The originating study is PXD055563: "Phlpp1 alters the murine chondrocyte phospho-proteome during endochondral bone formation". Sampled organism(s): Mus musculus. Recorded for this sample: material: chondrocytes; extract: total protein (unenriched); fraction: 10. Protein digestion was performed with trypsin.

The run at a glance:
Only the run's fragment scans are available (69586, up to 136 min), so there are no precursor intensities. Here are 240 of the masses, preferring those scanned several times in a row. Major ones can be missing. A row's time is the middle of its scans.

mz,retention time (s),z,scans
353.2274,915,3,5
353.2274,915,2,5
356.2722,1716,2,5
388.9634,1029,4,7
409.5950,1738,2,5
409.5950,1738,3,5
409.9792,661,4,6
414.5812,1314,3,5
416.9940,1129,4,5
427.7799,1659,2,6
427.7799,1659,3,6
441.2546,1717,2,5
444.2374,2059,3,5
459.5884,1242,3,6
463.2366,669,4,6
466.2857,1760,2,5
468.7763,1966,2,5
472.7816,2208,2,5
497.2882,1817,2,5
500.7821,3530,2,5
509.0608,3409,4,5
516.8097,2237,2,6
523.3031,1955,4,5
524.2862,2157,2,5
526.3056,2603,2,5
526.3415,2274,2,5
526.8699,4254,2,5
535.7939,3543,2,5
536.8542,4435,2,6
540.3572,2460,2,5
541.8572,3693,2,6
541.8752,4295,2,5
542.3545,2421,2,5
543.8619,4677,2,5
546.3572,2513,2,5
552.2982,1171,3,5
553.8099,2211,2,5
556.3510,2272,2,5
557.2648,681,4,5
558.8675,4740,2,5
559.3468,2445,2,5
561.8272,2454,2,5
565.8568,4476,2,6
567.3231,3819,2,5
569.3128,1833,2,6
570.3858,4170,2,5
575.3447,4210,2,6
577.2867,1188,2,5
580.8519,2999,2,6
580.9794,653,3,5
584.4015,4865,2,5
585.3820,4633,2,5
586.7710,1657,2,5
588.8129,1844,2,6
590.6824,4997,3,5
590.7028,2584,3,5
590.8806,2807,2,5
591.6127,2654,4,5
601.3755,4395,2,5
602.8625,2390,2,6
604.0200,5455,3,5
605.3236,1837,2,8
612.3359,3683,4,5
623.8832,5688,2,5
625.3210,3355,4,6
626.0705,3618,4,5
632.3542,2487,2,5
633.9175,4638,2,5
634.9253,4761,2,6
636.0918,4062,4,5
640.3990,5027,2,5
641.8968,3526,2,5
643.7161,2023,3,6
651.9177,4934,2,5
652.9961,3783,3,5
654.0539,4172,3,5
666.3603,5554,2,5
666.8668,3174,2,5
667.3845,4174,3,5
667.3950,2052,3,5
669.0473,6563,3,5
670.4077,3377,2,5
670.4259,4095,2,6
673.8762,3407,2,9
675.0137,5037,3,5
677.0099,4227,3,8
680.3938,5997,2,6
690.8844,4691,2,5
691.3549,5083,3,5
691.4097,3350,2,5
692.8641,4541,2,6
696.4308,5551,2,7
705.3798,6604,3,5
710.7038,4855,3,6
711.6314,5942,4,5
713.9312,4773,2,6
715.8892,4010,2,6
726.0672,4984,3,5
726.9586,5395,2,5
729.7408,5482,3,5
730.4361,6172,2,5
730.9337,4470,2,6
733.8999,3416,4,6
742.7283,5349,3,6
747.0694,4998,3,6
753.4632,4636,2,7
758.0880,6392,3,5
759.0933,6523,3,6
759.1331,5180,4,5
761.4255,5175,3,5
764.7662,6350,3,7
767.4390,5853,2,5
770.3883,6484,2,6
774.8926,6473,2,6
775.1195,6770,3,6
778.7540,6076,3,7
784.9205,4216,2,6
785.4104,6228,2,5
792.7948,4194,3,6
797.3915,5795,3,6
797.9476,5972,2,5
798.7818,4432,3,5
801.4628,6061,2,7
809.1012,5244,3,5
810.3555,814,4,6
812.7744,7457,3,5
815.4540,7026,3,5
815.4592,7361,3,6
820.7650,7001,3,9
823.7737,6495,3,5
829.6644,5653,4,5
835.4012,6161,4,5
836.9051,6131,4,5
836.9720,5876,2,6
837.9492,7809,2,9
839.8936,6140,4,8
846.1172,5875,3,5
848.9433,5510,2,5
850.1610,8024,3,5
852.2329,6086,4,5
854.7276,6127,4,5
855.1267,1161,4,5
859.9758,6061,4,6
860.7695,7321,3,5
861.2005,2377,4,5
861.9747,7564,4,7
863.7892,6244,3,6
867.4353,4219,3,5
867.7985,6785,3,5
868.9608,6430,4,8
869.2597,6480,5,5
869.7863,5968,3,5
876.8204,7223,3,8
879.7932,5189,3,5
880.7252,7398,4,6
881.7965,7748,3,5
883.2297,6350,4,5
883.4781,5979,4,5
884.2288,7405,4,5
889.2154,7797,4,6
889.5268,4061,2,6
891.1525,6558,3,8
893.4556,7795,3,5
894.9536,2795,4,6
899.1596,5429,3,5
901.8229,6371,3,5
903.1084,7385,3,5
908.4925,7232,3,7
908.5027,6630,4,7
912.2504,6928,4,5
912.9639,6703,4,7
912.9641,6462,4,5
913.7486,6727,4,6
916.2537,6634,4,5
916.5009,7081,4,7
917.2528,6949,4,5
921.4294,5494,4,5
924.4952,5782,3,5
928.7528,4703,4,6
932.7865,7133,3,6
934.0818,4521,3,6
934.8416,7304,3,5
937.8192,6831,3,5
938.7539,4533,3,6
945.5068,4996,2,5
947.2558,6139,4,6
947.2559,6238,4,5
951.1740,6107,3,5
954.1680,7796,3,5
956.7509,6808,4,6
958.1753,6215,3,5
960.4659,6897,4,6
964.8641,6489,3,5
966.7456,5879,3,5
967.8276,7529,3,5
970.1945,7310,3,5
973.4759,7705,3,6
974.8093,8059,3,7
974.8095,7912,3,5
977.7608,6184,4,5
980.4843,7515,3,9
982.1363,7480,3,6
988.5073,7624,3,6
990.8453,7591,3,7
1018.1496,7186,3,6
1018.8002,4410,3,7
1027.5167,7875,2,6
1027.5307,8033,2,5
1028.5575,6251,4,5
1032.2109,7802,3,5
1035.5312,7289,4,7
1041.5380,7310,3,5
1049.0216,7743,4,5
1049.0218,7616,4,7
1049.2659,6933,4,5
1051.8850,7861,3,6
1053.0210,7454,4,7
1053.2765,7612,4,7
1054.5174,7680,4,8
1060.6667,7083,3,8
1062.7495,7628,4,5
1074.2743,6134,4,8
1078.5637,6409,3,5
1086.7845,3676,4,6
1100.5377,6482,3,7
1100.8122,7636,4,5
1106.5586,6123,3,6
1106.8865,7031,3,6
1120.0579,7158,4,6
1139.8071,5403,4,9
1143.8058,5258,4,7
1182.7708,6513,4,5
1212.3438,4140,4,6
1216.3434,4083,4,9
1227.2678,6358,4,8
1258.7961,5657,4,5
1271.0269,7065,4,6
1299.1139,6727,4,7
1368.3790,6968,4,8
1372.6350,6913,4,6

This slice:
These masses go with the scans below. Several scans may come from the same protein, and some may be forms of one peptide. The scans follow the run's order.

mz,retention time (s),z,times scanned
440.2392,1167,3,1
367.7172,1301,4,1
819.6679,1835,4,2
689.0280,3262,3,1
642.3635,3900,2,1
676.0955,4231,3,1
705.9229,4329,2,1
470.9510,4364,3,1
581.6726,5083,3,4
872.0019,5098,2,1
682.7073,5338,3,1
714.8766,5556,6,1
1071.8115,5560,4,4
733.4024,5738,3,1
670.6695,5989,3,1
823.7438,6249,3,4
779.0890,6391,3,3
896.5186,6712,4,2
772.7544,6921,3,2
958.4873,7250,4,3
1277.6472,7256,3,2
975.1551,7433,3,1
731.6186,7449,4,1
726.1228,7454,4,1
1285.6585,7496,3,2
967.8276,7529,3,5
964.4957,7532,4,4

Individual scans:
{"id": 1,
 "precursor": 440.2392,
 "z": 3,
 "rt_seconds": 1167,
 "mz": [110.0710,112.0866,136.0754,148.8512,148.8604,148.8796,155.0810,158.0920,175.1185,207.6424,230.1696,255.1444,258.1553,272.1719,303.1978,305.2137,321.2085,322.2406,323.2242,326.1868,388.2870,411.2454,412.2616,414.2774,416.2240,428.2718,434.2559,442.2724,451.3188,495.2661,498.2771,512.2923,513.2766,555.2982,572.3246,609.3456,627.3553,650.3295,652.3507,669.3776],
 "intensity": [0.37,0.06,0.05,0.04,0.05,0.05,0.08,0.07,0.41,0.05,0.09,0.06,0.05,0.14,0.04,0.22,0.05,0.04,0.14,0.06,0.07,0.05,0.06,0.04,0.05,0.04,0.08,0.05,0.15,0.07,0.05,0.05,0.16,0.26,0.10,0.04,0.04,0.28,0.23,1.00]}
Sequence: [TMTpro]-ETDPGSPRR
Probability correct: 99%
From: Vigilin (Hdlbp, Q8VDJ3)
Peak assignments: 112.0866 is imm. R-NH3, 155.0810 is int. PG, 158.0920 is y1-NH3, 175.1185 is y1, 258.1553 is y4 2+, 305.2137 is intact tag, 326.1868 is y6-H2O 2+, 411.2454 is y3-NH3, 428.2718 is y3, 434.2559 is b1, 495.2661 is int. PGSPR, 498.2771 is y4-NH3, 555.2982 is y5-NH3, 572.3246 is y5, 650.3295 is b3, 652.3507 is y6-NH3, 669.3776 is y6

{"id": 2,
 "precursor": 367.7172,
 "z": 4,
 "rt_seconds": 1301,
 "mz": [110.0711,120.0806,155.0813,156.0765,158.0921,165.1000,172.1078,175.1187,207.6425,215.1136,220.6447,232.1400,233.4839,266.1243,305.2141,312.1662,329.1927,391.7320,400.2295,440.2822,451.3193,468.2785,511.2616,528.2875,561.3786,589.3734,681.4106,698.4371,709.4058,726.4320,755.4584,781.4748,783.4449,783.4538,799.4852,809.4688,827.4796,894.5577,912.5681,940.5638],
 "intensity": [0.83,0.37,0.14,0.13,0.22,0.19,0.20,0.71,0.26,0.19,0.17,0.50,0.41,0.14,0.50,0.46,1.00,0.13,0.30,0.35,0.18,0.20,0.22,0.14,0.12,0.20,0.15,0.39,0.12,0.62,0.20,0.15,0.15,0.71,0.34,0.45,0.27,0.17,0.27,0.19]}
Sequence: [TMTpro]-RQHTLQAPGR
Probability correct: 99%
From: Heat shock 70 kDa protein 14 (Hspa14, Q99M31)
Peak assignments: 110.0711 is imm. H, 155.0813 is int. PG, 158.0921 is y1-NH3, 165.1000 is y3 2+, 175.1187 is y1, 215.1136 is y2-NH3, 232.1400 is y2, 266.1243 is int. QH, 305.2141 is intact tag, 312.1662 is y3-NH3, 329.1927 is y3, 400.2295 is y4, 511.2616 is y5-NH3, 528.2875 is y5, 561.3786 is a2, 589.3734 is b2, 698.4371 is a3, 709.4058 is b3-NH3, 726.4320 is b3, 799.4852 is a4, 809.4688 is b4-H2O, 827.4796 is b4, 912.5681 is a5, 940.5638 is b5

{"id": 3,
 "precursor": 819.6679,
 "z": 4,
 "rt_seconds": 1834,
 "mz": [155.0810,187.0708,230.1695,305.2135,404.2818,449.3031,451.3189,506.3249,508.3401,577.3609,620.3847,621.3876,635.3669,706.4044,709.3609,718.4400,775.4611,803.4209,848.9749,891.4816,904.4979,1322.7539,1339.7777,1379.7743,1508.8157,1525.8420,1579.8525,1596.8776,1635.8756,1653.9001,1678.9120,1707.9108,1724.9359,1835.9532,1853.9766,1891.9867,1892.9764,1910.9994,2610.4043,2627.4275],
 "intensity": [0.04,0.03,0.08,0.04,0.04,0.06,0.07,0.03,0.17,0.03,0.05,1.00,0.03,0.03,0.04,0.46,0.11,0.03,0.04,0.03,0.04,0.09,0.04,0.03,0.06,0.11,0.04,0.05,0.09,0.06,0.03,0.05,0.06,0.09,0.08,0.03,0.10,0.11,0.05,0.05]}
Sequence: not identified

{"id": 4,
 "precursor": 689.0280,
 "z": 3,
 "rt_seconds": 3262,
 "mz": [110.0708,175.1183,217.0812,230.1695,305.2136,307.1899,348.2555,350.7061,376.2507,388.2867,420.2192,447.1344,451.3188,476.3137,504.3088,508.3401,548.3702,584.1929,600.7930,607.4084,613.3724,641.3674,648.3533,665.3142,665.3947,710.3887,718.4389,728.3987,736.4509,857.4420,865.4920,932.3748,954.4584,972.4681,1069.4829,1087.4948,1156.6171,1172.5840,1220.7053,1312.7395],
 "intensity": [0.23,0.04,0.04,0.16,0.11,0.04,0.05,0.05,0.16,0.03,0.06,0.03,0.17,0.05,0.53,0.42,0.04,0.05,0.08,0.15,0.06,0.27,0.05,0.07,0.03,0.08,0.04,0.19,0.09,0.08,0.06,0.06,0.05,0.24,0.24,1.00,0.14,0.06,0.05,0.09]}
Sequence: [TMTpro]-AQHSEDDLEEVGK[TMTpro]
Probability correct: 99%
From: HEAT repeat-containing protein 1 (Heatr1, G3X9B1)
Peak assignments: 110.0708 is imm. H, 217.0812 is int. SE, 305.2136 is intact tag, 348.2555 is a1, 376.2507 is b1, 420.2192 is b5-H2O 2+, 447.1344 is int. SEDD, 451.3188 is y1, 476.3137 is a2, 504.3088 is b2, 508.3401 is y2, 600.7930 is b8 2+, 607.4084 is y3, 613.3724 is a3, 641.3674 is b3, 665.3142 is b9 2+, 710.3887 is b4-H2O, 718.4389 is y4-H2O, 728.3987 is b4, 736.4509 is y4, 857.4420 is b5, 865.4920 is y5, 954.4584 is b6-H2O, 972.4681 is b6, 1069.4829 is b7-H2O, 1087.4948 is b7

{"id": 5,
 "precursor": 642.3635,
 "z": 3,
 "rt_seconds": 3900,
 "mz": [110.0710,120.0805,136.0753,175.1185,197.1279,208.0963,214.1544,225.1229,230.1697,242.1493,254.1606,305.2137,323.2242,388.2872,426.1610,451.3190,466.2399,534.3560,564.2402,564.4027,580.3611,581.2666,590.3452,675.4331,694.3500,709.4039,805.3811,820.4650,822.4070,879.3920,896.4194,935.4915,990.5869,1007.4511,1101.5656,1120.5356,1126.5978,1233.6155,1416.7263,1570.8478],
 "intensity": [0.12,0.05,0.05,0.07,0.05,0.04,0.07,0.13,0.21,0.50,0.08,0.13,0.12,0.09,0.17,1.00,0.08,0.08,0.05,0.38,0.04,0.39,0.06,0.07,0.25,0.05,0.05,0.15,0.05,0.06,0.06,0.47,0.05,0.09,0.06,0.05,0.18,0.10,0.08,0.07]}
Sequence: IQIPRPDDPSNQIK[TMTpro]
Probability correct: 99%
From: Vigilin (Hdlbp, Q8VDJ3)
Peak assignments: 214.1544 is a2, 225.1229 is b2-NH3, 242.1493 is b2, 254.1606 is int. PR, 305.2137 is intact tag, 451.3190 is y1, 466.2399 is int. PRPD, 564.4027 is y2, 581.2666 is int. PRPDD, 675.4331 is y3-NH3, 820.4650 is b7, 935.4915 is b8, 990.5869 is y6, 1101.5656 is b10-H2O, 1233.6155 is b11, 1570.8478 is y11

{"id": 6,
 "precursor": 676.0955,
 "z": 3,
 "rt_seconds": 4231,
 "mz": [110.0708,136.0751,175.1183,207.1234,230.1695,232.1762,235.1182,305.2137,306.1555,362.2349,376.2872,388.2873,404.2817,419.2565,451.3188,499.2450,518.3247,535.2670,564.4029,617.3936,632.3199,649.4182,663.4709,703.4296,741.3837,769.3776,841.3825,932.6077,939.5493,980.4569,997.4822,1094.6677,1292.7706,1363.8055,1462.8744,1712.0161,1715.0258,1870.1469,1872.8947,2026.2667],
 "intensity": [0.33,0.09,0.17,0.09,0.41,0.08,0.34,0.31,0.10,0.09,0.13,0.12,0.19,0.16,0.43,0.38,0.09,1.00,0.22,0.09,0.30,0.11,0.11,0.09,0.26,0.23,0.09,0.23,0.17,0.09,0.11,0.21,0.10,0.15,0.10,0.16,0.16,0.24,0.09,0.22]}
Sequence: [TMTpro]-VEK[TMTpro]EPTAVLK[TMTpro]
Probability correct: 99%
From: HEAT repeat-containing protein 1 (Heatr1, G3X9B1)
Peak assignments: 305.2137 is intact tag, 376.2872 is a1, 404.2817 is b1, 451.3188 is y1, 564.4029 is y2, 663.4709 is y3, 932.6077 is y6, 1094.6677 is b4, 1292.7706 is b6, 1363.8055 is b7, 1462.8744 is b8, 2026.2667 is precursor

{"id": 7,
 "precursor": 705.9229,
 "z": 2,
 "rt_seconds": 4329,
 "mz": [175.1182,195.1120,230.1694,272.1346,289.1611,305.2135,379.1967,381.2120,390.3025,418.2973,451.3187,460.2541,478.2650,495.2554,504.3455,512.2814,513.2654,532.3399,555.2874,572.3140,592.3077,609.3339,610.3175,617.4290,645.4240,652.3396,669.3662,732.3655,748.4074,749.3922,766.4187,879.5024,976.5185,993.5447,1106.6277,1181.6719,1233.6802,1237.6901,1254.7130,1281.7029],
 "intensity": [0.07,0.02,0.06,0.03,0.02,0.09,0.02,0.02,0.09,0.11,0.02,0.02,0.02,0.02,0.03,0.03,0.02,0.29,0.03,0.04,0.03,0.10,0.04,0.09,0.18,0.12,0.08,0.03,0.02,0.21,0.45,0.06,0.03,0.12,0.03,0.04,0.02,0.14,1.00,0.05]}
Sequence: [TMTpro]-INIPPPSVNR
Probability correct: 99%
From: Vigilin (Hdlbp, Q8VDJ3)
Peak assignments: 175.1182 is y1, 195.1120 is int. PP, 272.1346 is y2-NH3, 289.1611 is y2, 305.2135 is intact tag, 379.1967 is int. PPPS, 381.2120 is int. PPSV, 390.3025 is a1, 418.2973 is b1, 478.2650 is int. PPPSV, 495.2554 is int. PPSVN, 504.3455 is a2, 532.3399 is b2, 555.2874 is y5-NH3, 572.3140 is y5, 592.3077 is int. PPPSVN, 617.4290 is a3, 645.4240 is b3, 652.3396 is y6-NH3, 669.3662 is y6, 748.4074 is y7-H2O, 749.3922 is y7-NH3, 766.4187 is y7, 879.5024 is y8, 976.5185 is y9-NH3, 993.5447 is y9

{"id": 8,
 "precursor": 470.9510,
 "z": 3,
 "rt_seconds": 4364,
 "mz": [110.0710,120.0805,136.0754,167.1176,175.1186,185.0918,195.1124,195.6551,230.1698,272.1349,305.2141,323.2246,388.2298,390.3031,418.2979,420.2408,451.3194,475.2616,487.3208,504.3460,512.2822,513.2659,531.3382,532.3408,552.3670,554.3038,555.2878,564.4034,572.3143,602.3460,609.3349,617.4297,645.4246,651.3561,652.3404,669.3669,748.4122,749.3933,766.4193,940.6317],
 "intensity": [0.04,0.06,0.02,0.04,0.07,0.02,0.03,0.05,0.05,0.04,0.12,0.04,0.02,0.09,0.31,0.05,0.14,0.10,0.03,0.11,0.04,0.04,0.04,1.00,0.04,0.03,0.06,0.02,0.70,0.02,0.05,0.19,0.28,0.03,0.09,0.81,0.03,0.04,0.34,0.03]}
The same neutral mass as scan 7, at another charge. The peaks in common include that scan's b1, b2, b3, y1, y5, y6 and y7.
Sequence: [TMTpro]-INIPPPSVNR
Probability correct: 99%
From: Vigilin (Hdlbp, Q8VDJ3)
Peak assignments: 167.1176 is int. PP-CO, 175.1186 is y1, 185.0918 is int. PS, 195.1124 is int. PP, 272.1349 is y2-NH3, 305.2141 is intact tag, 388.2298 is y3, 390.3031 is a1, 418.2979 is b1, 475.2616 is y4, 504.3460 is a2, 532.3408 is b2, 554.3038 is y5-H2O, 555.2878 is y5-NH3, 572.3143 is y5, 617.4297 is a3, 645.4246 is b3, 651.3561 is y6-H2O, 652.3404 is y6-NH3, 669.3669 is y6, 748.4122 is y7-H2O, 749.3933 is y7-NH3, 766.4193 is y7

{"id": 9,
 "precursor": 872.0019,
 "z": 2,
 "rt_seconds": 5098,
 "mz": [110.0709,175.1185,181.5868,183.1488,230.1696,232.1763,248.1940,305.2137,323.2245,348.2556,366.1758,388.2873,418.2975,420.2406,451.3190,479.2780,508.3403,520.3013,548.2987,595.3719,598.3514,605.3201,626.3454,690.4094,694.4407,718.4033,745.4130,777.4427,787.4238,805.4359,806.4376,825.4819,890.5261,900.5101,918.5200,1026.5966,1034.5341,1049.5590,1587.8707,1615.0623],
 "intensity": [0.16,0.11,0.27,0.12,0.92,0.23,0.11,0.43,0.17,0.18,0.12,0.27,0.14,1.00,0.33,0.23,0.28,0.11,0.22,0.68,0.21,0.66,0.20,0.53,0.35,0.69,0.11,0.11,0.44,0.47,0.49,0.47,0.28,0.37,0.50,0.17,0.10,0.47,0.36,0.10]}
Sequence: [TMTpro]-DQGLSIMVSGK[TMTpro]
Probability correct: 99%
From: Vigilin (Hdlbp, Q8VDJ3)
Peak assignments: 305.2137 is intact tag, 420.2406 is b1, 451.3190 is y1, 508.3403 is y2, 520.3013 is a2, 548.2987 is b2, 595.3719 is y3, 598.3514 is y9 2+, 605.3201 is b3, 690.4094 is a4, 694.4407 is y4, 718.4033 is b4, 777.4427 is a5, 787.4238 is b5-H2O, 805.4359 is b5, 806.4376 is b5 isotope, 825.4819 is y5, 890.5261 is a6, 900.5101 is b6-H2O, 918.5200 is b6, 1049.5590 is b7

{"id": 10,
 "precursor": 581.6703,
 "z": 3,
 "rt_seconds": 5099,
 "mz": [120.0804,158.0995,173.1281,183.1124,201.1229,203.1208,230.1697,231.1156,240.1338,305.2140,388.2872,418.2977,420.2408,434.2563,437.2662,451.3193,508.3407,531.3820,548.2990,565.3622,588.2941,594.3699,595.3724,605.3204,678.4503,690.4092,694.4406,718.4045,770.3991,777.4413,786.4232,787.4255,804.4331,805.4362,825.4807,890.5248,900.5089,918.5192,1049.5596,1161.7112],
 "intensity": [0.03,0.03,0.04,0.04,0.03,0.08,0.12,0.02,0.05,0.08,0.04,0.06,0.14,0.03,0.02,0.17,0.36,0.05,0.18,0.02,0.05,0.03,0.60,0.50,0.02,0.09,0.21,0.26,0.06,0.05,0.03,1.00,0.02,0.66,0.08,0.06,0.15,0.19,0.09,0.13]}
The same neutral mass as scan 9, in a different charge state and at about the same time. Shared peaks include that scan's b5, b6, b7, y1, y2, y3, y4 and y5.
Sequence: [TMTpro]-DQGLSIMVSGK[TMTpro]
Probability correct: 99%
From: Vigilin (Hdlbp, Q8VDJ3)
Peak assignments: 173.1281 is int. LS-CO, 183.1124 is int. LS-H2O, 201.1229 is int. LS, 203.1208 is int. MV-CO, 231.1156 is int. MV, 305.2140 is intact tag, 420.2408 is b1, 451.3193 is y1, 508.3407 is y2, 548.2990 is b2, 588.2941 is b3-NH3, 595.3724 is y3, 605.3204 is b3, 690.4092 is a4, 694.4406 is y4, 718.4045 is b4, 777.4413 is a5, 787.4255 is b5-H2O, 805.4362 is b5, 825.4807 is y5, 890.5248 is a6, 900.5089 is b6-H2O, 918.5192 is b6, 1049.5596 is b7

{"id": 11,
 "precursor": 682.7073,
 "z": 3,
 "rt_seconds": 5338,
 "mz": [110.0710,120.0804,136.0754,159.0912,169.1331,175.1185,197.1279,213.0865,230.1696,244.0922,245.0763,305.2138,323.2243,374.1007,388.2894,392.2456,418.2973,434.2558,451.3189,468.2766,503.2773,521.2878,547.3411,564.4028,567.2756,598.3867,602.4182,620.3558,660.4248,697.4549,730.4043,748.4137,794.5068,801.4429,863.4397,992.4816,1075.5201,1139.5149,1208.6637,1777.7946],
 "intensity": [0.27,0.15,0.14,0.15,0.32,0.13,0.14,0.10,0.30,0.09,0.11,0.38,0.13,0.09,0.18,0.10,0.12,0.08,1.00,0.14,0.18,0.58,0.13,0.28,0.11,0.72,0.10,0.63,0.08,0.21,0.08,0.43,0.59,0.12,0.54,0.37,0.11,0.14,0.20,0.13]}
Sequence: [TMTpro]-SEVQDEM[Oxidation]LPVFK[TMTpro]
Probability correct: 99%
From: HEAT repeat-containing protein 1 (Heatr1, G3X9B1)
Peak assignments: 120.0804 is imm. F, 169.1331 is int. PV-CO, 197.1279 is int. PV, 244.0922 is int. QD, 245.0763 is int. DE, 305.2138 is intact tag, 392.2456 is b1, 451.3189 is y1, 503.2773 is b2-H2O, 521.2878 is b2, 598.3867 is y2, 620.3558 is b3, 697.4549 is y3, 730.4043 is b4-H2O, 748.4137 is b4, 794.5068 is y4, 863.4397 is b5, 992.4816 is b6, 1075.5201 is b7-CH4SO, 1139.5149 is b7

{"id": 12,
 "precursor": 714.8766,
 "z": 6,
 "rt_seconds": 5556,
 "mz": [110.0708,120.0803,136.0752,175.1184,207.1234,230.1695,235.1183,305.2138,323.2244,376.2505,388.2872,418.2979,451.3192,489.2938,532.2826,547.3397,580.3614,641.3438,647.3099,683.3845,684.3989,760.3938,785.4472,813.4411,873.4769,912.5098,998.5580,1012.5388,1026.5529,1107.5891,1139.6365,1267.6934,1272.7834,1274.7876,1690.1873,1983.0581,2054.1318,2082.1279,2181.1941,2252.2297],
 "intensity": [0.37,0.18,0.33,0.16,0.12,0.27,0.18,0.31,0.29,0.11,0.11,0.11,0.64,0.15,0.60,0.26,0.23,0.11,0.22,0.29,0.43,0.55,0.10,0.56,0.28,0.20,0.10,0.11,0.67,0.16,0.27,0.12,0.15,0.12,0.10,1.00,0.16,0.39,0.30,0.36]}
Sequence: [TMTpro]-LEHEVNIQFPDK[TMTpro]DDGNQPQDQITITGYEK[TMTpro]
Probability correct: 90%
From: Vigilin (Hdlbp, Q8VDJ3)
Peak assignments: 110.0708 is imm. H, 120.0803 is imm. F, 136.0752 is imm. Y, 305.2138 is intact tag, 418.2979 is b1, 451.3192 is y1, 547.3397 is b2, 580.3614 is y2, 684.3989 is b3, 785.4472 is a4, 813.4411 is b4, 912.5098 is b5, 998.5580 is a6, 1026.5529 is b6, 1139.6365 is b7, 1267.6934 is b8

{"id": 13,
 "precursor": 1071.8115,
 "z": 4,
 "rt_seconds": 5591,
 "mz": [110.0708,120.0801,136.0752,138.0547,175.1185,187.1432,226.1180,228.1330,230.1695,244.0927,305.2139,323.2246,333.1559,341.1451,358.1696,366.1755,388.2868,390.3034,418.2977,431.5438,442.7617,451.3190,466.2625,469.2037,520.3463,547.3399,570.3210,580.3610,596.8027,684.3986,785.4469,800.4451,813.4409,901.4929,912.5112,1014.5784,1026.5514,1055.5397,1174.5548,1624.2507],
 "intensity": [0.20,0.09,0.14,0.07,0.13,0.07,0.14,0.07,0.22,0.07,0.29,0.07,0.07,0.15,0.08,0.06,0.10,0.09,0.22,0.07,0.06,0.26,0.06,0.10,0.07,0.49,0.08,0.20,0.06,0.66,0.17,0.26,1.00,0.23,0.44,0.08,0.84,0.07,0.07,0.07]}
Same neutral mass as scan 12, in a different charge state. Shared peaks include that scan's b1, b2, b3, b4, b5, b6, y1 and y2.
Sequence: [TMTpro]-LEHEVNIQFPDK[TMTpro]DDGNQPQDQITITGYEK[TMTpro]
Probability correct: 90%
From: Vigilin (Hdlbp, Q8VDJ3)
Peak assignments: 110.0708 is imm. H, 120.0801 is imm. F, 136.0752 is imm. Y, 226.1180 is int. QP, 228.1330 is int. NI, 244.0927 is int. QD, 305.2139 is intact tag, 341.1451 is int. PQD, 366.1755 is int. HEV, 390.3034 is a1, 418.2977 is b1, 451.3190 is y1, 469.2037 is int. QPQD, 547.3399 is b2, 570.3210 is b7 2+, 580.3610 is y2, 684.3986 is b3, 785.4469 is a4, 800.4451 is y4, 813.4409 is b4, 901.4929 is y5, 912.5112 is b5, 1014.5784 is y6, 1026.5514 is b6

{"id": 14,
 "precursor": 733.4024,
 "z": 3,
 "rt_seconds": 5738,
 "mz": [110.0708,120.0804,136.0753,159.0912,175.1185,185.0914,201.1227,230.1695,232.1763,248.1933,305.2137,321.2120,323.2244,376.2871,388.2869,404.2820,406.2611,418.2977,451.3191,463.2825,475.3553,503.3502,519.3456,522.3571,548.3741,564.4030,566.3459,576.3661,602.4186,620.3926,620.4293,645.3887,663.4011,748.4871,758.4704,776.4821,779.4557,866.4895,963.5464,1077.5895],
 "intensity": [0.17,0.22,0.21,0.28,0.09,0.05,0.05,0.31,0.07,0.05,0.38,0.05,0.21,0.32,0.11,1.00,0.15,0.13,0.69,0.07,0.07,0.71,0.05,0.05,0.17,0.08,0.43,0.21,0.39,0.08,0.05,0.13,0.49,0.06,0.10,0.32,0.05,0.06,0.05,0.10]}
Sequence: [TMTpro]-TGLSLWDTGPSNVDK[TMTpro]
Probability correct: 99%
From: Serine/threonine-protein kinase Chk1 (Chek1, O35280)
Peak assignments: 159.0912 is imm. W, 305.2137 is intact tag, 406.2611 is b1, 451.3191 is y1, 463.2825 is b2, 548.3741 is a3, 566.3459 is y2, 576.3661 is b3, 645.3887 is b4-H2O, 663.4011 is b4, 748.4871 is a5, 758.4704 is b5-H2O, 776.4821 is b5, 779.4557 is y4, 866.4895 is y5, 963.5464 is y6, 1077.5895 is b7

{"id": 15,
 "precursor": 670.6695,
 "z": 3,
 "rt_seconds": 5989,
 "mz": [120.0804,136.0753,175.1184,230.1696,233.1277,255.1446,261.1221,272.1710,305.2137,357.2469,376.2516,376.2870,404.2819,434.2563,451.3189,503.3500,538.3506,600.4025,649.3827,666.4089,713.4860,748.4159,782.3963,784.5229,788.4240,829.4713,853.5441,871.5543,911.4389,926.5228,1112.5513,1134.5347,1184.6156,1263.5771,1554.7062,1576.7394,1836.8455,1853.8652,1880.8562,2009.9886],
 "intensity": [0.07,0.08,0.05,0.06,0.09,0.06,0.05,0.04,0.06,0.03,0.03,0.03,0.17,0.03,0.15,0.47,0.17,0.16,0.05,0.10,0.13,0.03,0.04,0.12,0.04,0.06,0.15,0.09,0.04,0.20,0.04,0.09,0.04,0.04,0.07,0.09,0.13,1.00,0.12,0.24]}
Sequence: [TMTpro]-EIAEEYGGVMVSFPR plus a sodium ion in place of a proton (+21.982 Da), site not determined
Probability correct: 40%
Not ruled out: something unlisted 60%
From: Vigilin (Hdlbp, Q8VDJ3), if the peptide is right
Peak assignments: 120.0804 is imm. F, 136.0753 is imm. Y, 175.1184 is y1, 255.1446 is y2-NH3, 272.1710 is y2, 305.2137 is intact tag, 434.2563 is b1, 1112.5513 is y10, 1263.5771 is y11, 1576.7394 is y14, 2009.9886 is precursor

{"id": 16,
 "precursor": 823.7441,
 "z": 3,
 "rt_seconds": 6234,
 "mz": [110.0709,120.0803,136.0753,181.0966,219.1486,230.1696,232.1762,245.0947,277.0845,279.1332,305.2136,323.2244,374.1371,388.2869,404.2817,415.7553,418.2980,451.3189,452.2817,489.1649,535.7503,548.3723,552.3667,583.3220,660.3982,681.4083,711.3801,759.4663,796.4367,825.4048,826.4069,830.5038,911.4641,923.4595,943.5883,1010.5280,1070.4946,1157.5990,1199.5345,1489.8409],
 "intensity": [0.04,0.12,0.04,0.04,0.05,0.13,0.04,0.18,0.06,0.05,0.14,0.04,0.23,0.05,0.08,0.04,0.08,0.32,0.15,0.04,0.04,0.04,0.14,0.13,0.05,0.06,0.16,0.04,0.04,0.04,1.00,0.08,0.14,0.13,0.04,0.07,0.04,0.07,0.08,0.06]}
Sequence: [TMTpro]-FMQDPM[Oxidation]EIFVDDETK[TMTpro]
Probability correct: 99%
From: Spliceosome RNA helicase Ddx39b (Ddx39b, Q9Z1N5)
Peak assignments: 120.0803 is imm. F, 245.0947 is int. PM[Oxidation], 277.0845 is int. M[Oxidation]E, 305.2136 is intact tag, 374.1371 is int. PM[Oxidation]E, 451.3189 is y1, 452.2817 is b1, 489.1649 is int. DPM[Oxidation]E, 552.3667 is y2, 583.3220 is b2, 681.4083 is y3, 711.3801 is b3, 796.4367 is y4, 826.4069 is b4, 911.4641 is y5, 923.4595 is b5, 1010.5280 is y6, 1070.4946 is b6, 1157.5990 is y7, 1199.5345 is b7

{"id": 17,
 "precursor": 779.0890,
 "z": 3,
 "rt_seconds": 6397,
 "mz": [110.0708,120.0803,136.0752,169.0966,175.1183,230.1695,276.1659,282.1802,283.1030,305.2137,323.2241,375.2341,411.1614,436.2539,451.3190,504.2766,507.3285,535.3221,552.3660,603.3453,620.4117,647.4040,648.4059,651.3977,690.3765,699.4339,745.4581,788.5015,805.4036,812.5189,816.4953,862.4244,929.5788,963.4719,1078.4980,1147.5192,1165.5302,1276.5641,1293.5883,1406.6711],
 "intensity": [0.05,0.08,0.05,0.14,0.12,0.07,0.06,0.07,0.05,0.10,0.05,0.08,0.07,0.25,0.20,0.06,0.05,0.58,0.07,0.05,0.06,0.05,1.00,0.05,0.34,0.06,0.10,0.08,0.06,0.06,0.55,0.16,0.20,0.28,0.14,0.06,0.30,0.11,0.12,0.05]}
Sequence: [TMTpro]-MVIPALIQSDTGDSVEVTR
Probability correct: 99%
From: HEAT repeat-containing protein 1 (Heatr1, G3X9B1)
Peak assignments: 169.0966 is int. PA, 175.1183 is y1, 276.1659 is y2, 282.1802 is int. IPA, 305.2137 is intact tag, 375.2341 is y3, 436.2539 is b1, 504.2766 is y4, 507.3285 is a2, 535.3221 is b2, 603.3453 is y5, 620.4117 is a3, 648.4059 is b3, 690.3765 is y6, 745.4581 is b4, 788.5015 is a5, 805.4036 is y7, 816.4953 is b5, 862.4244 is y8, 929.5788 is b6, 963.4719 is y9, 1078.4980 is y10, 1147.5192 is y11-H2O, 1165.5302 is y11, 1276.5641 is y12-NH3, 1293.5883 is y12, 1406.6711 is y13

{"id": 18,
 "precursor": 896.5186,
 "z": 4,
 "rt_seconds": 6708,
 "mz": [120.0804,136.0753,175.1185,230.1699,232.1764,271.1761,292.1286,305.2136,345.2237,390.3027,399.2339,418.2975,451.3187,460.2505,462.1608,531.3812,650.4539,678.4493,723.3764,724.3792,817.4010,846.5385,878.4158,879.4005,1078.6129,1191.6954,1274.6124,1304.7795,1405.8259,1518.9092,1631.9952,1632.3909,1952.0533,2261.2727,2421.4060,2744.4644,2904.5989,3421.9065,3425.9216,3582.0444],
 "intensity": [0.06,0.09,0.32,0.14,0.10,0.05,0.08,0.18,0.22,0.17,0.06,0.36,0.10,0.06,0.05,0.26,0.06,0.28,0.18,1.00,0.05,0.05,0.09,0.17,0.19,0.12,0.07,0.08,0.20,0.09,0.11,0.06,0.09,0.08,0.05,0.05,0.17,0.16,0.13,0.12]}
Sequence: [TMTpro]-IIFPAAEDK[TMTpro]DQDLITIIGK[TMTpro]EDAVR
Probability correct: 99%
From: Vigilin (Hdlbp, Q8VDJ3)
Peak assignments: 120.0804 is imm. F, 175.1185 is y1, 305.2136 is intact tag, 345.2237 is y3, 390.3027 is a1, 418.2975 is b1, 460.2505 is y4, 531.3812 is b2, 650.4539 is a3, 678.4493 is b3, 846.5385 is b5, 1078.6129 is y7, 1191.6954 is y8, 1304.7795 is y9, 1405.8259 is y10, 1518.9092 is y11, 1631.9952 is y12, 1952.0533 is b12, 2261.2727 is b15-H2O

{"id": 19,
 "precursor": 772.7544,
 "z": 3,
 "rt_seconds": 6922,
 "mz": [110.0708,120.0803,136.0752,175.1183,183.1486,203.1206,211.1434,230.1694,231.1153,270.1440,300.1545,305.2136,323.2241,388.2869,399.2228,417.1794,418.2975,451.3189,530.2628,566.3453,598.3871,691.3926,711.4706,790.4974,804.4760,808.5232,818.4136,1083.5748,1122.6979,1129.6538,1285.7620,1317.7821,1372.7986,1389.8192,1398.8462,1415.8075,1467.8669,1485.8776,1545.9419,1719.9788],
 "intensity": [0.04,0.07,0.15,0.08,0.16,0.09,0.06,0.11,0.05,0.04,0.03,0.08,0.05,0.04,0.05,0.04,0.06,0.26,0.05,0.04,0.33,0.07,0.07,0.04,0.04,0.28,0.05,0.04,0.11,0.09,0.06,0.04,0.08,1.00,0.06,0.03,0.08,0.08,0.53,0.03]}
Sequence: MVADLVENSYSISVPIFK[TMTpro]
Probability correct: 90%
From: Vigilin (Hdlbp, Q8VDJ3)
Peak assignments: 120.0803 is imm. F, 136.0752 is imm. Y, 203.1206 is a2, 231.1153 is b2, 300.1545 is int. ADL, 305.2136 is intact tag, 399.2228 is int. VADL, 417.1794 is b4, 451.3189 is y1, 530.2628 is b5, 598.3871 is y2, 711.4706 is y3, 808.5232 is y4

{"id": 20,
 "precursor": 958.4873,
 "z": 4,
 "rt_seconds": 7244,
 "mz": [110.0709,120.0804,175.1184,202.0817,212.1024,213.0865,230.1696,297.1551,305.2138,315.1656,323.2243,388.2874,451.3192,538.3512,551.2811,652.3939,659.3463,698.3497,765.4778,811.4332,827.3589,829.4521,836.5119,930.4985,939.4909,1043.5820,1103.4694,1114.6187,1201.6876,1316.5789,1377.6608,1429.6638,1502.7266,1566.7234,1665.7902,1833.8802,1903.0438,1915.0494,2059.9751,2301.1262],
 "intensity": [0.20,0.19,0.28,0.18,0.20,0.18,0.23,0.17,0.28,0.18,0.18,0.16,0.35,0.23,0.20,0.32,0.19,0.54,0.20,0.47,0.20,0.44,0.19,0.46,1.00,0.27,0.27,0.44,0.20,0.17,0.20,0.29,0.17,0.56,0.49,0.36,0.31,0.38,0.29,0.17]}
Sequence: [TMTpro]-MM[Oxidation]DEFEVNIHVPAPELQSDTIAITGLAANLDR
Probability correct: 55%
Not ruled out: [TMTpro]-M[Oxidation]MDEFEVNIHVPAPELQSDTIAITGLAANLDR 35%
The doubt is over which residue is modified.
From: Vigilin (Hdlbp, Q8VDJ3)
Peak assignments for the leading candidate: 110.0709 is imm. H, 120.0804 is imm. F, 175.1184 is y1, 305.2138 is intact tag, 659.3463 is y6, 811.4332 is y8-H2O, 827.3589 is b4, 829.4521 is y8, 930.4985 is y9, 1043.5820 is y10, 1103.4694 is b6, 1114.6187 is y11, 1316.5789 is b8, 1429.6638 is b9, 1502.7266 is b10-CH4SO, 1566.7234 is b10, 1665.7902 is b11, 1833.8802 is b13, 2059.9751 is b15, 2301.1262 is b17

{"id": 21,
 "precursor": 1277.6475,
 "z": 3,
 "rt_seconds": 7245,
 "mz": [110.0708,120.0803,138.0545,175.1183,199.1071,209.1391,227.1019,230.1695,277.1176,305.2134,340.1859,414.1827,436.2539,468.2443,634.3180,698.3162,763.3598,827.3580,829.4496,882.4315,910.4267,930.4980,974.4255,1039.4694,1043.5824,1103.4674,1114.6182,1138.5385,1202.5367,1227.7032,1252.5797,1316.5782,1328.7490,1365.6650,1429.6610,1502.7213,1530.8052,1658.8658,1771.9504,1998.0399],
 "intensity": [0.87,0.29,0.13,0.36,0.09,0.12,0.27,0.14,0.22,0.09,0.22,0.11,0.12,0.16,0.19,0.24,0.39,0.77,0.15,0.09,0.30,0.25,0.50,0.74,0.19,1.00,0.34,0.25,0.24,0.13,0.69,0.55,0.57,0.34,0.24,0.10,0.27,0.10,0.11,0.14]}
Sequence: [TMTpro]-MM[Oxidation]DEFEVNIHVPAPELQSDTIAITGLAANLDR
Probability correct: 95%
From: Vigilin (Hdlbp, Q8VDJ3)
Peak assignments: 110.0708 is imm. H, 120.0803 is imm. F, 175.1183 is y1, 199.1071 is int. PE-CO, 227.1019 is int. PE, 277.1176 is int. EF, 305.2134 is intact tag, 340.1859 is int. PEL, 436.2539 is b1, 468.2443 is int. PELQ, 634.3180 is b3-CH4SO, 698.3162 is b3, 763.3598 is b4-CH4SO, 827.3580 is b4, 829.4496 is y8, 910.4267 is b5-CH4SO, 930.4980 is y9, 974.4255 is b5, 1039.4694 is b6-CH4SO, 1043.5824 is y10, 1103.4674 is b6, 1114.6182 is y11, 1138.5385 is b7-CH4SO, 1202.5367 is b7, 1227.7032 is y12, 1252.5797 is b8-CH4SO, 1316.5782 is b8, 1328.7490 is y13, 1365.6650 is b9-CH4SO, 1429.6610 is b9, 1502.7213 is b10-CH4SO, 1530.8052 is y15, 1658.8658 is y16, 1771.9504 is y17, 1998.0399 is y19

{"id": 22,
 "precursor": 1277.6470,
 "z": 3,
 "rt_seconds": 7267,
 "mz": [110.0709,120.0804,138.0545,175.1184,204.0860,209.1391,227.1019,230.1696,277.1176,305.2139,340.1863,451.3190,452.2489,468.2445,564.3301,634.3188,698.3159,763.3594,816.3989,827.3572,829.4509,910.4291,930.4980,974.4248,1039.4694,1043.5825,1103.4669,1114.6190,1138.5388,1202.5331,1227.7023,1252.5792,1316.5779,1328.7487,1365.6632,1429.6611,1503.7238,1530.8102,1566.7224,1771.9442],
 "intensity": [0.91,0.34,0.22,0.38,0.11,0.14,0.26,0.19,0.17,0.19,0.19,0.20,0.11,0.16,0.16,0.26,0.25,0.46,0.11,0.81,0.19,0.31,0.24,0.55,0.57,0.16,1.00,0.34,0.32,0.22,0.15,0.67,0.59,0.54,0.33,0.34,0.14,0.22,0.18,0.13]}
Same precursor as scan 21 and at about the same time. A modification may sit on another residue here, which would move the fragments between the two sites. Recurring here: scan 21's y8, y9, y10, y11, y12, y13, y15 and y17.
Sequence: [TMTpro]-M[Oxidation]MDEFEVNIHVPAPELQSDTIAITGLAANLDR
Probability correct: 95%
Not ruled out: [TMTpro]-MM[Oxidation]DEFEVNIHVPAPELQSDTIAITGLAANLDR 5%
The doubt is over which residue is modified.
From: Vigilin (Hdlbp, Q8VDJ3)
Peak assignments for the leading candidate: 110.0709 is imm. H, 120.0804 is imm. F, 175.1184 is y1, 227.1019 is int. PE, 277.1176 is int. EF, 305.2139 is intact tag, 340.1863 is int. PEL, 452.2489 is b1, 468.2445 is int. PELQ, 634.3188 is b3-CH4SO, 698.3159 is b3, 763.3594 is b4-CH4SO, 827.3572 is b4, 829.4509 is y8, 910.4291 is b5-CH4SO, 930.4980 is y9, 974.4248 is b5, 1039.4694 is b6-CH4SO, 1043.5825 is y10, 1103.4669 is b6, 1114.6190 is y11, 1138.5388 is b7-CH4SO, 1202.5331 is b7, 1227.7023 is y12, 1252.5792 is b8-CH4SO, 1316.5779 is b8, 1328.7487 is y13, 1365.6632 is b9-CH4SO, 1429.6611 is b9, 1530.8102 is y15, 1566.7224 is b10, 1771.9442 is y17

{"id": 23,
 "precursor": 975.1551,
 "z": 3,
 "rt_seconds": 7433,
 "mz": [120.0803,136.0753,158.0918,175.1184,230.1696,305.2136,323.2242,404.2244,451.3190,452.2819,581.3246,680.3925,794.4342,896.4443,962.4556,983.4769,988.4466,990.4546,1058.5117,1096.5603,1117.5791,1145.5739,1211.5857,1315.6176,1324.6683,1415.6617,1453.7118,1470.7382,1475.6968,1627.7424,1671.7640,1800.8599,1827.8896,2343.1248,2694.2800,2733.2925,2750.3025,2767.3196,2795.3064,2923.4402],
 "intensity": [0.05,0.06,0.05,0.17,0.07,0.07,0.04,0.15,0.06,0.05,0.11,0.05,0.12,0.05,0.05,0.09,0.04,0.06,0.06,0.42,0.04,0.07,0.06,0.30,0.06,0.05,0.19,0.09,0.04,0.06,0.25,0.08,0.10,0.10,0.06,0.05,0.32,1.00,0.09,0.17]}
Sequence: [TMTpro]-FEVNISELPDEIDISSYIEQTR + a sodium ion in place of a proton (+21.982 Da) (site open)
Probability correct: 90%
From: Spliceosome RNA helicase Ddx39b (Ddx39b, Q9Z1N5)
Peak assignments: 120.0803 is imm. F, 136.0753 is imm. Y, 158.0918 is y1-NH3, 175.1184 is y1, 305.2136 is intact tag, 404.2244 is y3, 452.2819 is b1, 581.3246 is b2, 680.3925 is b3, 794.4342 is b4, 896.4443 is y7, 983.4769 is y8, 1096.5603 is y9, 1117.5791 is a7, 1145.5739 is b7, 1211.5857 is y10, 1324.6683 is y11, 1453.7118 is y12, 1470.7382 is b10, 1827.8896 is b13, 2343.1248 is y20, 2923.4402 is precursor

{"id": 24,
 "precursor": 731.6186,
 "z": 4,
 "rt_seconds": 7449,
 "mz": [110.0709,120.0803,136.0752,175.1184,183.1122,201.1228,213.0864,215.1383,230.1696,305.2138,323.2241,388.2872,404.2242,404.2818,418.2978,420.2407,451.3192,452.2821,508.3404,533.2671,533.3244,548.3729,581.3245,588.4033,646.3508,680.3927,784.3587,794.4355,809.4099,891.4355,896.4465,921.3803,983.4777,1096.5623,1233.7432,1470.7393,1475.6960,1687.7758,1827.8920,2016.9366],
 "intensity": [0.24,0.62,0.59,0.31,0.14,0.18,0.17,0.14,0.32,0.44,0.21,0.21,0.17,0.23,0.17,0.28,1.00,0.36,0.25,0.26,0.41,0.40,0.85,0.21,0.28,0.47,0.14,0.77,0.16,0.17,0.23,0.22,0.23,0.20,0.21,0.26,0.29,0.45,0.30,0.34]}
Same neutral mass as scan 23, in a different charge state and at about the same time. A modification may sit on another residue here, which would move the fragments between the two sites. Shared peaks include that scan's b3, b4, b13, y1, y3, y7, y8 and y9.
Sequence: [TMTpro]-FEVNISELPDEIDISSYIEQTR + a sodium ion in place of a proton (+21.982 Da) (site open)
Probability correct: 90%
From: Spliceosome RNA helicase Ddx39b (Ddx39b, Q9Z1N5)
Peak assignments: 120.0803 is imm. F, 136.0752 is imm. Y, 175.1184 is y1, 183.1122 is int. IS-H2O, 201.1228 is int. IS, 213.0864 is int. PD, 305.2138 is intact tag, 404.2242 is y3, 452.2821 is b1, 533.2671 is y4, 581.3245 is b2, 646.3508 is y5, 680.3927 is b3, 794.4355 is b4, 809.4099 is y6, 896.4465 is y7, 983.4777 is y8, 1096.5623 is y9, 1475.6960 is y12, 1687.7758 is y14, 1827.8920 is b13, 2016.9366 is y17

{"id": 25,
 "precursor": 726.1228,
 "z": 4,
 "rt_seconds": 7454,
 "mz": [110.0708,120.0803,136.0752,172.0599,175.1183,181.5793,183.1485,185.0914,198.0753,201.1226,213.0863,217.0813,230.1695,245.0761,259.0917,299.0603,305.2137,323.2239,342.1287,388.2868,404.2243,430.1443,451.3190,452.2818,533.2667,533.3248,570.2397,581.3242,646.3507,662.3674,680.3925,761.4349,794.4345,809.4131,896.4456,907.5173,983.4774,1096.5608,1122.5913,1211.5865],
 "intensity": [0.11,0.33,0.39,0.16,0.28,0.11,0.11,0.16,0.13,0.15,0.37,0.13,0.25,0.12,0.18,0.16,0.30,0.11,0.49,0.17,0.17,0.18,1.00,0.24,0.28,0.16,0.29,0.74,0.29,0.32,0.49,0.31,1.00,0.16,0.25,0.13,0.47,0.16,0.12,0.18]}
Compared with scan 23, the neutral mass is about 21.98 Da lighter. The peaks in common include that scan's b3, b4, y1, y3, y7, y8, y9 and y10.
Sequence: [TMTpro]-FEVNISELPDEIDISSYIEQTR
Probability correct: 99%
From: Spliceosome RNA helicase Ddx39b (Ddx39b, Q9Z1N5)
Peak assignments: 120.0803 is imm. F, 136.0752 is imm. Y, 175.1183 is y1, 185.0914 is int. PD-CO, 201.1226 is int. IS, 213.0863 is int. PD, 217.0813 is int. SE, 245.0761 is int. DE, 305.2137 is intact tag, 342.1287 is int. PDE, 404.2243 is y3, 452.2818 is b1, 533.2667 is y4, 570.2397 is int. PDEID, 581.3242 is b2, 646.3507 is y5, 680.3925 is b3, 794.4345 is b4, 809.4131 is y6, 896.4456 is y7, 907.5173 is b5, 983.4774 is y8, 1096.5608 is y9, 1211.5865 is y10

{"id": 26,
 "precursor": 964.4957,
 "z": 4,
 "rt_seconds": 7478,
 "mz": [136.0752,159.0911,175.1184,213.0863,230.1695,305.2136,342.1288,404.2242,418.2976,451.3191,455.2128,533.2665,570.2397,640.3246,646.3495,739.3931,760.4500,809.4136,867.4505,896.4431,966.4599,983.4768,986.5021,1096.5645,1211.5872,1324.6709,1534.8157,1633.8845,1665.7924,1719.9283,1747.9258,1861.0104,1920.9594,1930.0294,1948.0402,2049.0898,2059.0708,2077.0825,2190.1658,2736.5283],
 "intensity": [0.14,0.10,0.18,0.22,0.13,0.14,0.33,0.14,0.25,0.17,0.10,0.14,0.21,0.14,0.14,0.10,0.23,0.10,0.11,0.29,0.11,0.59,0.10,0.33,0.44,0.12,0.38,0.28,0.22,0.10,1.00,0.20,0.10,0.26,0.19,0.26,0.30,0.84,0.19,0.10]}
Relative to scan 25, this peptide measures about 953.49 Da heavier. Shared peaks include that scan's y3, y4, y5, y6, y7, y8, y9 and y10. Shifted by that mass: that scan's b2 to 1534.8157 (b10 here), b3 to 1633.8845 (b11 here), b4 to 1747.9258 (b12 here), b5 to 1861.0104 (b13 here).
Sequence: [TMTpro]-ILNDVQDRFEVNISELPDEIDISSYIEQTR
Probability correct: 99%
From: Spliceosome RNA helicase Ddx39b (Ddx39b, Q9Z1N5)
Peak assignments: 136.0752 is imm. Y, 175.1184 is y1, 213.0863 is int. PD, 305.2136 is intact tag, 342.1288 is int. PDE, 404.2242 is y3, 418.2976 is b1, 455.2128 is int. ELPD, 533.2665 is y4, 570.2397 is int. PDEID, 646.3495 is y5, 760.4500 is b4, 809.4136 is y6, 896.4431 is y7, 983.4768 is y8, 1096.5645 is y9, 1211.5872 is y10, 1324.6709 is y11, 1534.8157 is b10, 1633.8845 is b11, 1665.7924 is y14, 1719.9283 is a12, 1747.9258 is b12, 1861.0104 is b13, 1930.0294 is b14-H2O, 1948.0402 is b14, 2049.0898 is a15, 2059.0708 is b15-H2O, 2077.0825 is b15, 2190.1658 is b16

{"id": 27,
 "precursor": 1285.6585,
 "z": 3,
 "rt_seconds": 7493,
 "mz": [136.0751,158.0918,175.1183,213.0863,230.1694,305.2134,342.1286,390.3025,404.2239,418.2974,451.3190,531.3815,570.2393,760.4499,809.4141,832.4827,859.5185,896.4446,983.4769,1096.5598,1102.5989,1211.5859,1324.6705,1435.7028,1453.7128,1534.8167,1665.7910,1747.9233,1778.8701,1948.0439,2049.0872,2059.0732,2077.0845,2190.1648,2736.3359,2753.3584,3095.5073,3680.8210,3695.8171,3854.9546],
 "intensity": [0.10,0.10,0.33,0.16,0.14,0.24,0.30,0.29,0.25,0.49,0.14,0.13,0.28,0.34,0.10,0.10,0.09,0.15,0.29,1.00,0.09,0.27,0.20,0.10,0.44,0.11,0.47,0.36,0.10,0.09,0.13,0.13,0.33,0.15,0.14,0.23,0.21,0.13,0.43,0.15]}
The same neutral mass as scan 26, at another charge and at about the same time. The peaks in common include scan 26's y3, y6, y7, y8, y9, y10, y11 and y14.
Sequence: [TMTpro]-ILNDVQDRFEVNISELPDEIDISSYIEQTR
Probability correct: 99%
From: Spliceosome RNA helicase Ddx39b (Ddx39b, Q9Z1N5)
Peak assignments: 136.0751 is imm. Y, 158.0918 is y1-NH3, 175.1183 is y1, 213.0863 is int. PD, 305.2134 is intact tag, 342.1286 is int. PDE, 390.3025 is a1, 404.2239 is y3, 418.2974 is b1, 531.3815 is b2, 570.2393 is int. PDEID, 760.4499 is b4, 809.4141 is y6, 859.5185 is b5, 896.4446 is y7, 983.4769 is y8, 1096.5598 is y9, 1102.5989 is b7, 1211.5859 is y10, 1324.6705 is y11, 1435.7028 is y12-H2O, 1453.7128 is y12, 1534.8167 is b10, 1665.7910 is y14, 1747.9233 is b12, 1778.8701 is y15, 1948.0439 is b14, 2049.0872 is a15, 2059.0732 is b15-H2O, 2077.0845 is b15, 2190.1648 is b16, 2736.3359 is y23-NH3, 2753.3584 is y23, 3095.5073 is y26, 3680.8210 is b29, 3854.9546 is precursor

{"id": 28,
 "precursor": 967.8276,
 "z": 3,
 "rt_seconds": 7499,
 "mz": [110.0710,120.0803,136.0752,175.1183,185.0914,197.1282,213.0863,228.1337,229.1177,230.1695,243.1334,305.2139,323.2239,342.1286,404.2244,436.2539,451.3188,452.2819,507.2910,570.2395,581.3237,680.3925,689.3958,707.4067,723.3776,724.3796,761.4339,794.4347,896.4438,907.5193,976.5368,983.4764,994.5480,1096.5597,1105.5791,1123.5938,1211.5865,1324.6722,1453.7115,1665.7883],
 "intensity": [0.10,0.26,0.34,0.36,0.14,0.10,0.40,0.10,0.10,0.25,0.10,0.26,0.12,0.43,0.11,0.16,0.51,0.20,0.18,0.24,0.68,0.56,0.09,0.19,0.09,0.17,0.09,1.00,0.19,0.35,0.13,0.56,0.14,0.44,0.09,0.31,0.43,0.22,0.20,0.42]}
Same neutral mass as scan 25, in a different charge state. Recurring here: that scan's b4, b5, y1, y3, y7, y8, y9 and y10.
Sequence: [TMTpro]-FEVNISELPDEIDISSYIEQTR
Probability correct: 99%
From: Spliceosome RNA helicase Ddx39b (Ddx39b, Q9Z1N5)
Peak assignments: 120.0803 is imm. F, 136.0752 is imm. Y, 175.1183 is y1, 185.0914 is int. PD-CO, 213.0863 is int. PD, 228.1337 is int. NI, 229.1177 is int. EV, 243.1334 is int. EL, 305.2139 is intact tag, 342.1286 is int. PDE, 404.2244 is y3, 452.2819 is b1, 570.2395 is int. PDEID, 581.3237 is b2, 680.3925 is b3, 794.4347 is b4, 896.4438 is y7, 907.5193 is b5, 976.5368 is b6-H2O, 983.4764 is y8, 994.5480 is b6, 1096.5597 is y9, 1105.5791 is b7-H2O, 1123.5938 is b7, 1211.5865 is y10, 1324.6722 is y11, 1453.7115 is y12, 1665.7883 is y14

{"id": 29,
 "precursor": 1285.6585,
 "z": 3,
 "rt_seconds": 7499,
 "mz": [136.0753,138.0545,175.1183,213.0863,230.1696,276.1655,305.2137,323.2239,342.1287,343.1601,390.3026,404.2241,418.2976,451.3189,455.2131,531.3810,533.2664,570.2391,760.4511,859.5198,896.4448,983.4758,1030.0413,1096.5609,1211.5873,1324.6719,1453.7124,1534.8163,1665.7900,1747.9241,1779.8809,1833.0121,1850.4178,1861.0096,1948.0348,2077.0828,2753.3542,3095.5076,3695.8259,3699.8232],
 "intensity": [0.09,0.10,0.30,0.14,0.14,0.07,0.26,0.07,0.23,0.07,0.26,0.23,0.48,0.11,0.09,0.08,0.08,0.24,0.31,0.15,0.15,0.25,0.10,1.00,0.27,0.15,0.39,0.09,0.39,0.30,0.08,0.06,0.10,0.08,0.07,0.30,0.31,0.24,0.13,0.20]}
The same precursor as scan 27 and at about the same time. Recurring here: that scan's y8, y9, y10, y11, y12, y14, y23 and y26.
Sequence: [TMTpro]-ILNDVQDRFEVNISELPDEIDISSYIEQTR
Probability correct: 99%
From: Spliceosome RNA helicase Ddx39b (Ddx39b, Q9Z1N5)
Peak assignments: 136.0753 is imm. Y, 175.1183 is y1, 213.0863 is int. PD, 276.1655 is y2, 305.2137 is intact tag, 342.1287 is int. PDE, 343.1601 is int. LND, 390.3026 is a1, 404.2241 is y3, 418.2976 is b1, 455.2131 is int. ELPD, 531.3810 is b2, 533.2664 is y4, 570.2391 is int. PDEID, 760.4511 is b4, 859.5198 is b5, 896.4448 is y7, 983.4758 is y8, 1030.0413 is b15-H2O 2+, 1096.5609 is y9, 1211.5873 is y10, 1324.6719 is y11, 1453.7124 is y12, 1534.8163 is b10, 1665.7900 is y14, 1747.9241 is b12, 1833.0121 is a13, 1861.0096 is b13, 1948.0348 is b14, 2077.0828 is b15, 2753.3542 is y23, 3095.5076 is y26

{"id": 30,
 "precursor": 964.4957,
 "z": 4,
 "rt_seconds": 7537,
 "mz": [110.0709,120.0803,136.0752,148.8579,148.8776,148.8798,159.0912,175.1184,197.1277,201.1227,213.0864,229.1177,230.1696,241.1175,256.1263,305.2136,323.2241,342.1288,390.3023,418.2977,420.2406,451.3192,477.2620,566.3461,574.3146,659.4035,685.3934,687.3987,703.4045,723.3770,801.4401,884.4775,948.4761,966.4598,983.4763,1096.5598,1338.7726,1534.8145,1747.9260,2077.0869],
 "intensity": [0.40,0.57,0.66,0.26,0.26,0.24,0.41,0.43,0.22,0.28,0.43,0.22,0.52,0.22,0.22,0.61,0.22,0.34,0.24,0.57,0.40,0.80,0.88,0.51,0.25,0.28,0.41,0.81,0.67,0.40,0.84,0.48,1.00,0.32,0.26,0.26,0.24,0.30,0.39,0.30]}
The same precursor as scan 26. Shared peaks include scan 26's b1, b10, b12, b15, y1, y8 and y9.
Sequence: [TMTpro]-ILNDVQDRFEVNISELPDEIDISSYIEQTR
Probability correct: 90%
From: Spliceosome RNA helicase Ddx39b (Ddx39b, Q9Z1N5)
Peak assignments: 120.0803 is imm. F, 136.0752 is imm. Y, 175.1184 is y1, 305.2136 is intact tag, 342.1288 is int. PDE, 390.3023 is a1, 418.2977 is b1, 983.4763 is y8, 1096.5598 is y9, 1534.8145 is b10, 1747.9260 is b12, 2077.0869 is b15

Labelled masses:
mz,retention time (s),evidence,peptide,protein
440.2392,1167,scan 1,[TMTpro]-ETDPGSPRR,Hdlbp
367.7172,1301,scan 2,[TMTpro]-RQHTLQAPGR,Hspa14
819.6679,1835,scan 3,unknown,-
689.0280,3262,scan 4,[TMTpro]-AQHSEDDLEEVGK[TMTpro],Heatr1
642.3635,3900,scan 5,IQIPRPDDPSNQIK[TMTpro],Hdlbp
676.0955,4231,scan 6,[TMTpro]-VEK[TMTpro]EPTAVLK[TMTpro],Heatr1
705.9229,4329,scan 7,[TMTpro]-INIPPPSVNR,Hdlbp
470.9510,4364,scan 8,[TMTpro]-INIPPPSVNR,Hdlbp
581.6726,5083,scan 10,[TMTpro]-DQGLSIMVSGK[TMTpro],Hdlbp
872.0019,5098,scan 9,[TMTpro]-DQGLSIMVSGK[TMTpro],Hdlbp
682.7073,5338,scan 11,[TMTpro]-SEVQDEM[Oxidation]LPVFK[TMTpro],Heatr1
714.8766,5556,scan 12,[TMTpro]-LEHEVNIQFPDK[TMTpro]DDGNQPQDQITITGYEK[TMTpro],Hdlbp
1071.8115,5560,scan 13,[TMTpro]-LEHEVNIQFPDK[TMTpro]DDGNQPQDQITITGYEK[TMTpro],Hdlbp
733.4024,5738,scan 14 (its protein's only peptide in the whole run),[TMTpro]-TGLSLWDTGPSNVDK[TMTpro],Chek1 (rests on one peptide)
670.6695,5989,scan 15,[TMTpro]-EIAEEYGGVMVSFPR with a sodium ion in place of a proton (+21.982 Da) (unlocalised) (only a guess),"Hdlbp, if the peptide is right"
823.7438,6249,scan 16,[TMTpro]-FMQDPM[Oxidation]EIFVDDETK[TMTpro],Ddx39b
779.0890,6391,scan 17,[TMTpro]-MVIPALIQSDTGDSVEVTR,Heatr1
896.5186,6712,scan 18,[TMTpro]-IIFPAAEDK[TMTpro]DQDLITIIGK[TMTpro]EDAVR,Hdlbp
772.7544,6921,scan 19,MVADLVENSYSISVPIFK[TMTpro],Hdlbp
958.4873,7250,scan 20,[TMTpro]-MM[Oxidation]DEFEVNIHVPAPELQSDTIAITGLAANLDR (site uncertain),Hdlbp
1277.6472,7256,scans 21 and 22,[TMTpro]-MM[Oxidation]DEFEVNIHVPAPELQSDTIAITGLAANLDR,Hdlbp
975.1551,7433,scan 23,[TMTpro]-FEVNISELPDEIDISSYIEQTR with a sodium ion in place of a proton (+21.982 Da) (unlocalised),Ddx39b
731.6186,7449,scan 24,"[TMTpro]-FEVNISELPDEIDISSYIEQTR and a sodium ion in place of a proton (+21.982 Da), position not fixed by the fragments",Ddx39b
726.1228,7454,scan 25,[TMTpro]-FEVNISELPDEIDISSYIEQTR,Ddx39b
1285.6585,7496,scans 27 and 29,[TMTpro]-ILNDVQDRFEVNISELPDEIDISSYIEQTR,Ddx39b
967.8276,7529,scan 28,[TMTpro]-FEVNISELPDEIDISSYIEQTR,Ddx39b
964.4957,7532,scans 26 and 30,[TMTpro]-ILNDVQDRFEVNISELPDEIDISSYIEQTR,Ddx39b

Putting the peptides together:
- Scans 1, 5, 7, 8, 9, 10, 12, 13, 18, 19, 20, 21 and 22: 8 peptides of Vigilin (Hdlbp, Q8VDJ3). These scans cover residues 122-132, 184-197, 256-265, 573-590, 761-784, 939-947, 998-1029 and 1080-1108 of its 1268 residues. Scan 15 may belong here too.
- Scans 4, 6, 11 and 17: 4 peptides of HEAT repeat-containing protein 1 (Heatr1, G3X9B1). These scans cover residues 1045-1054, 1352-1370, 1489-1500 and 1878-1890 of its 2143 residues.
- Scans 16, 23, 24, 25, 26, 27, 28, 29 and 30: 3 peptides of Spliceosome RNA helicase Ddx39b (Ddx39b, Q9Z1N5). These scans cover residues 242-256 and 399-428 of its 428 residues.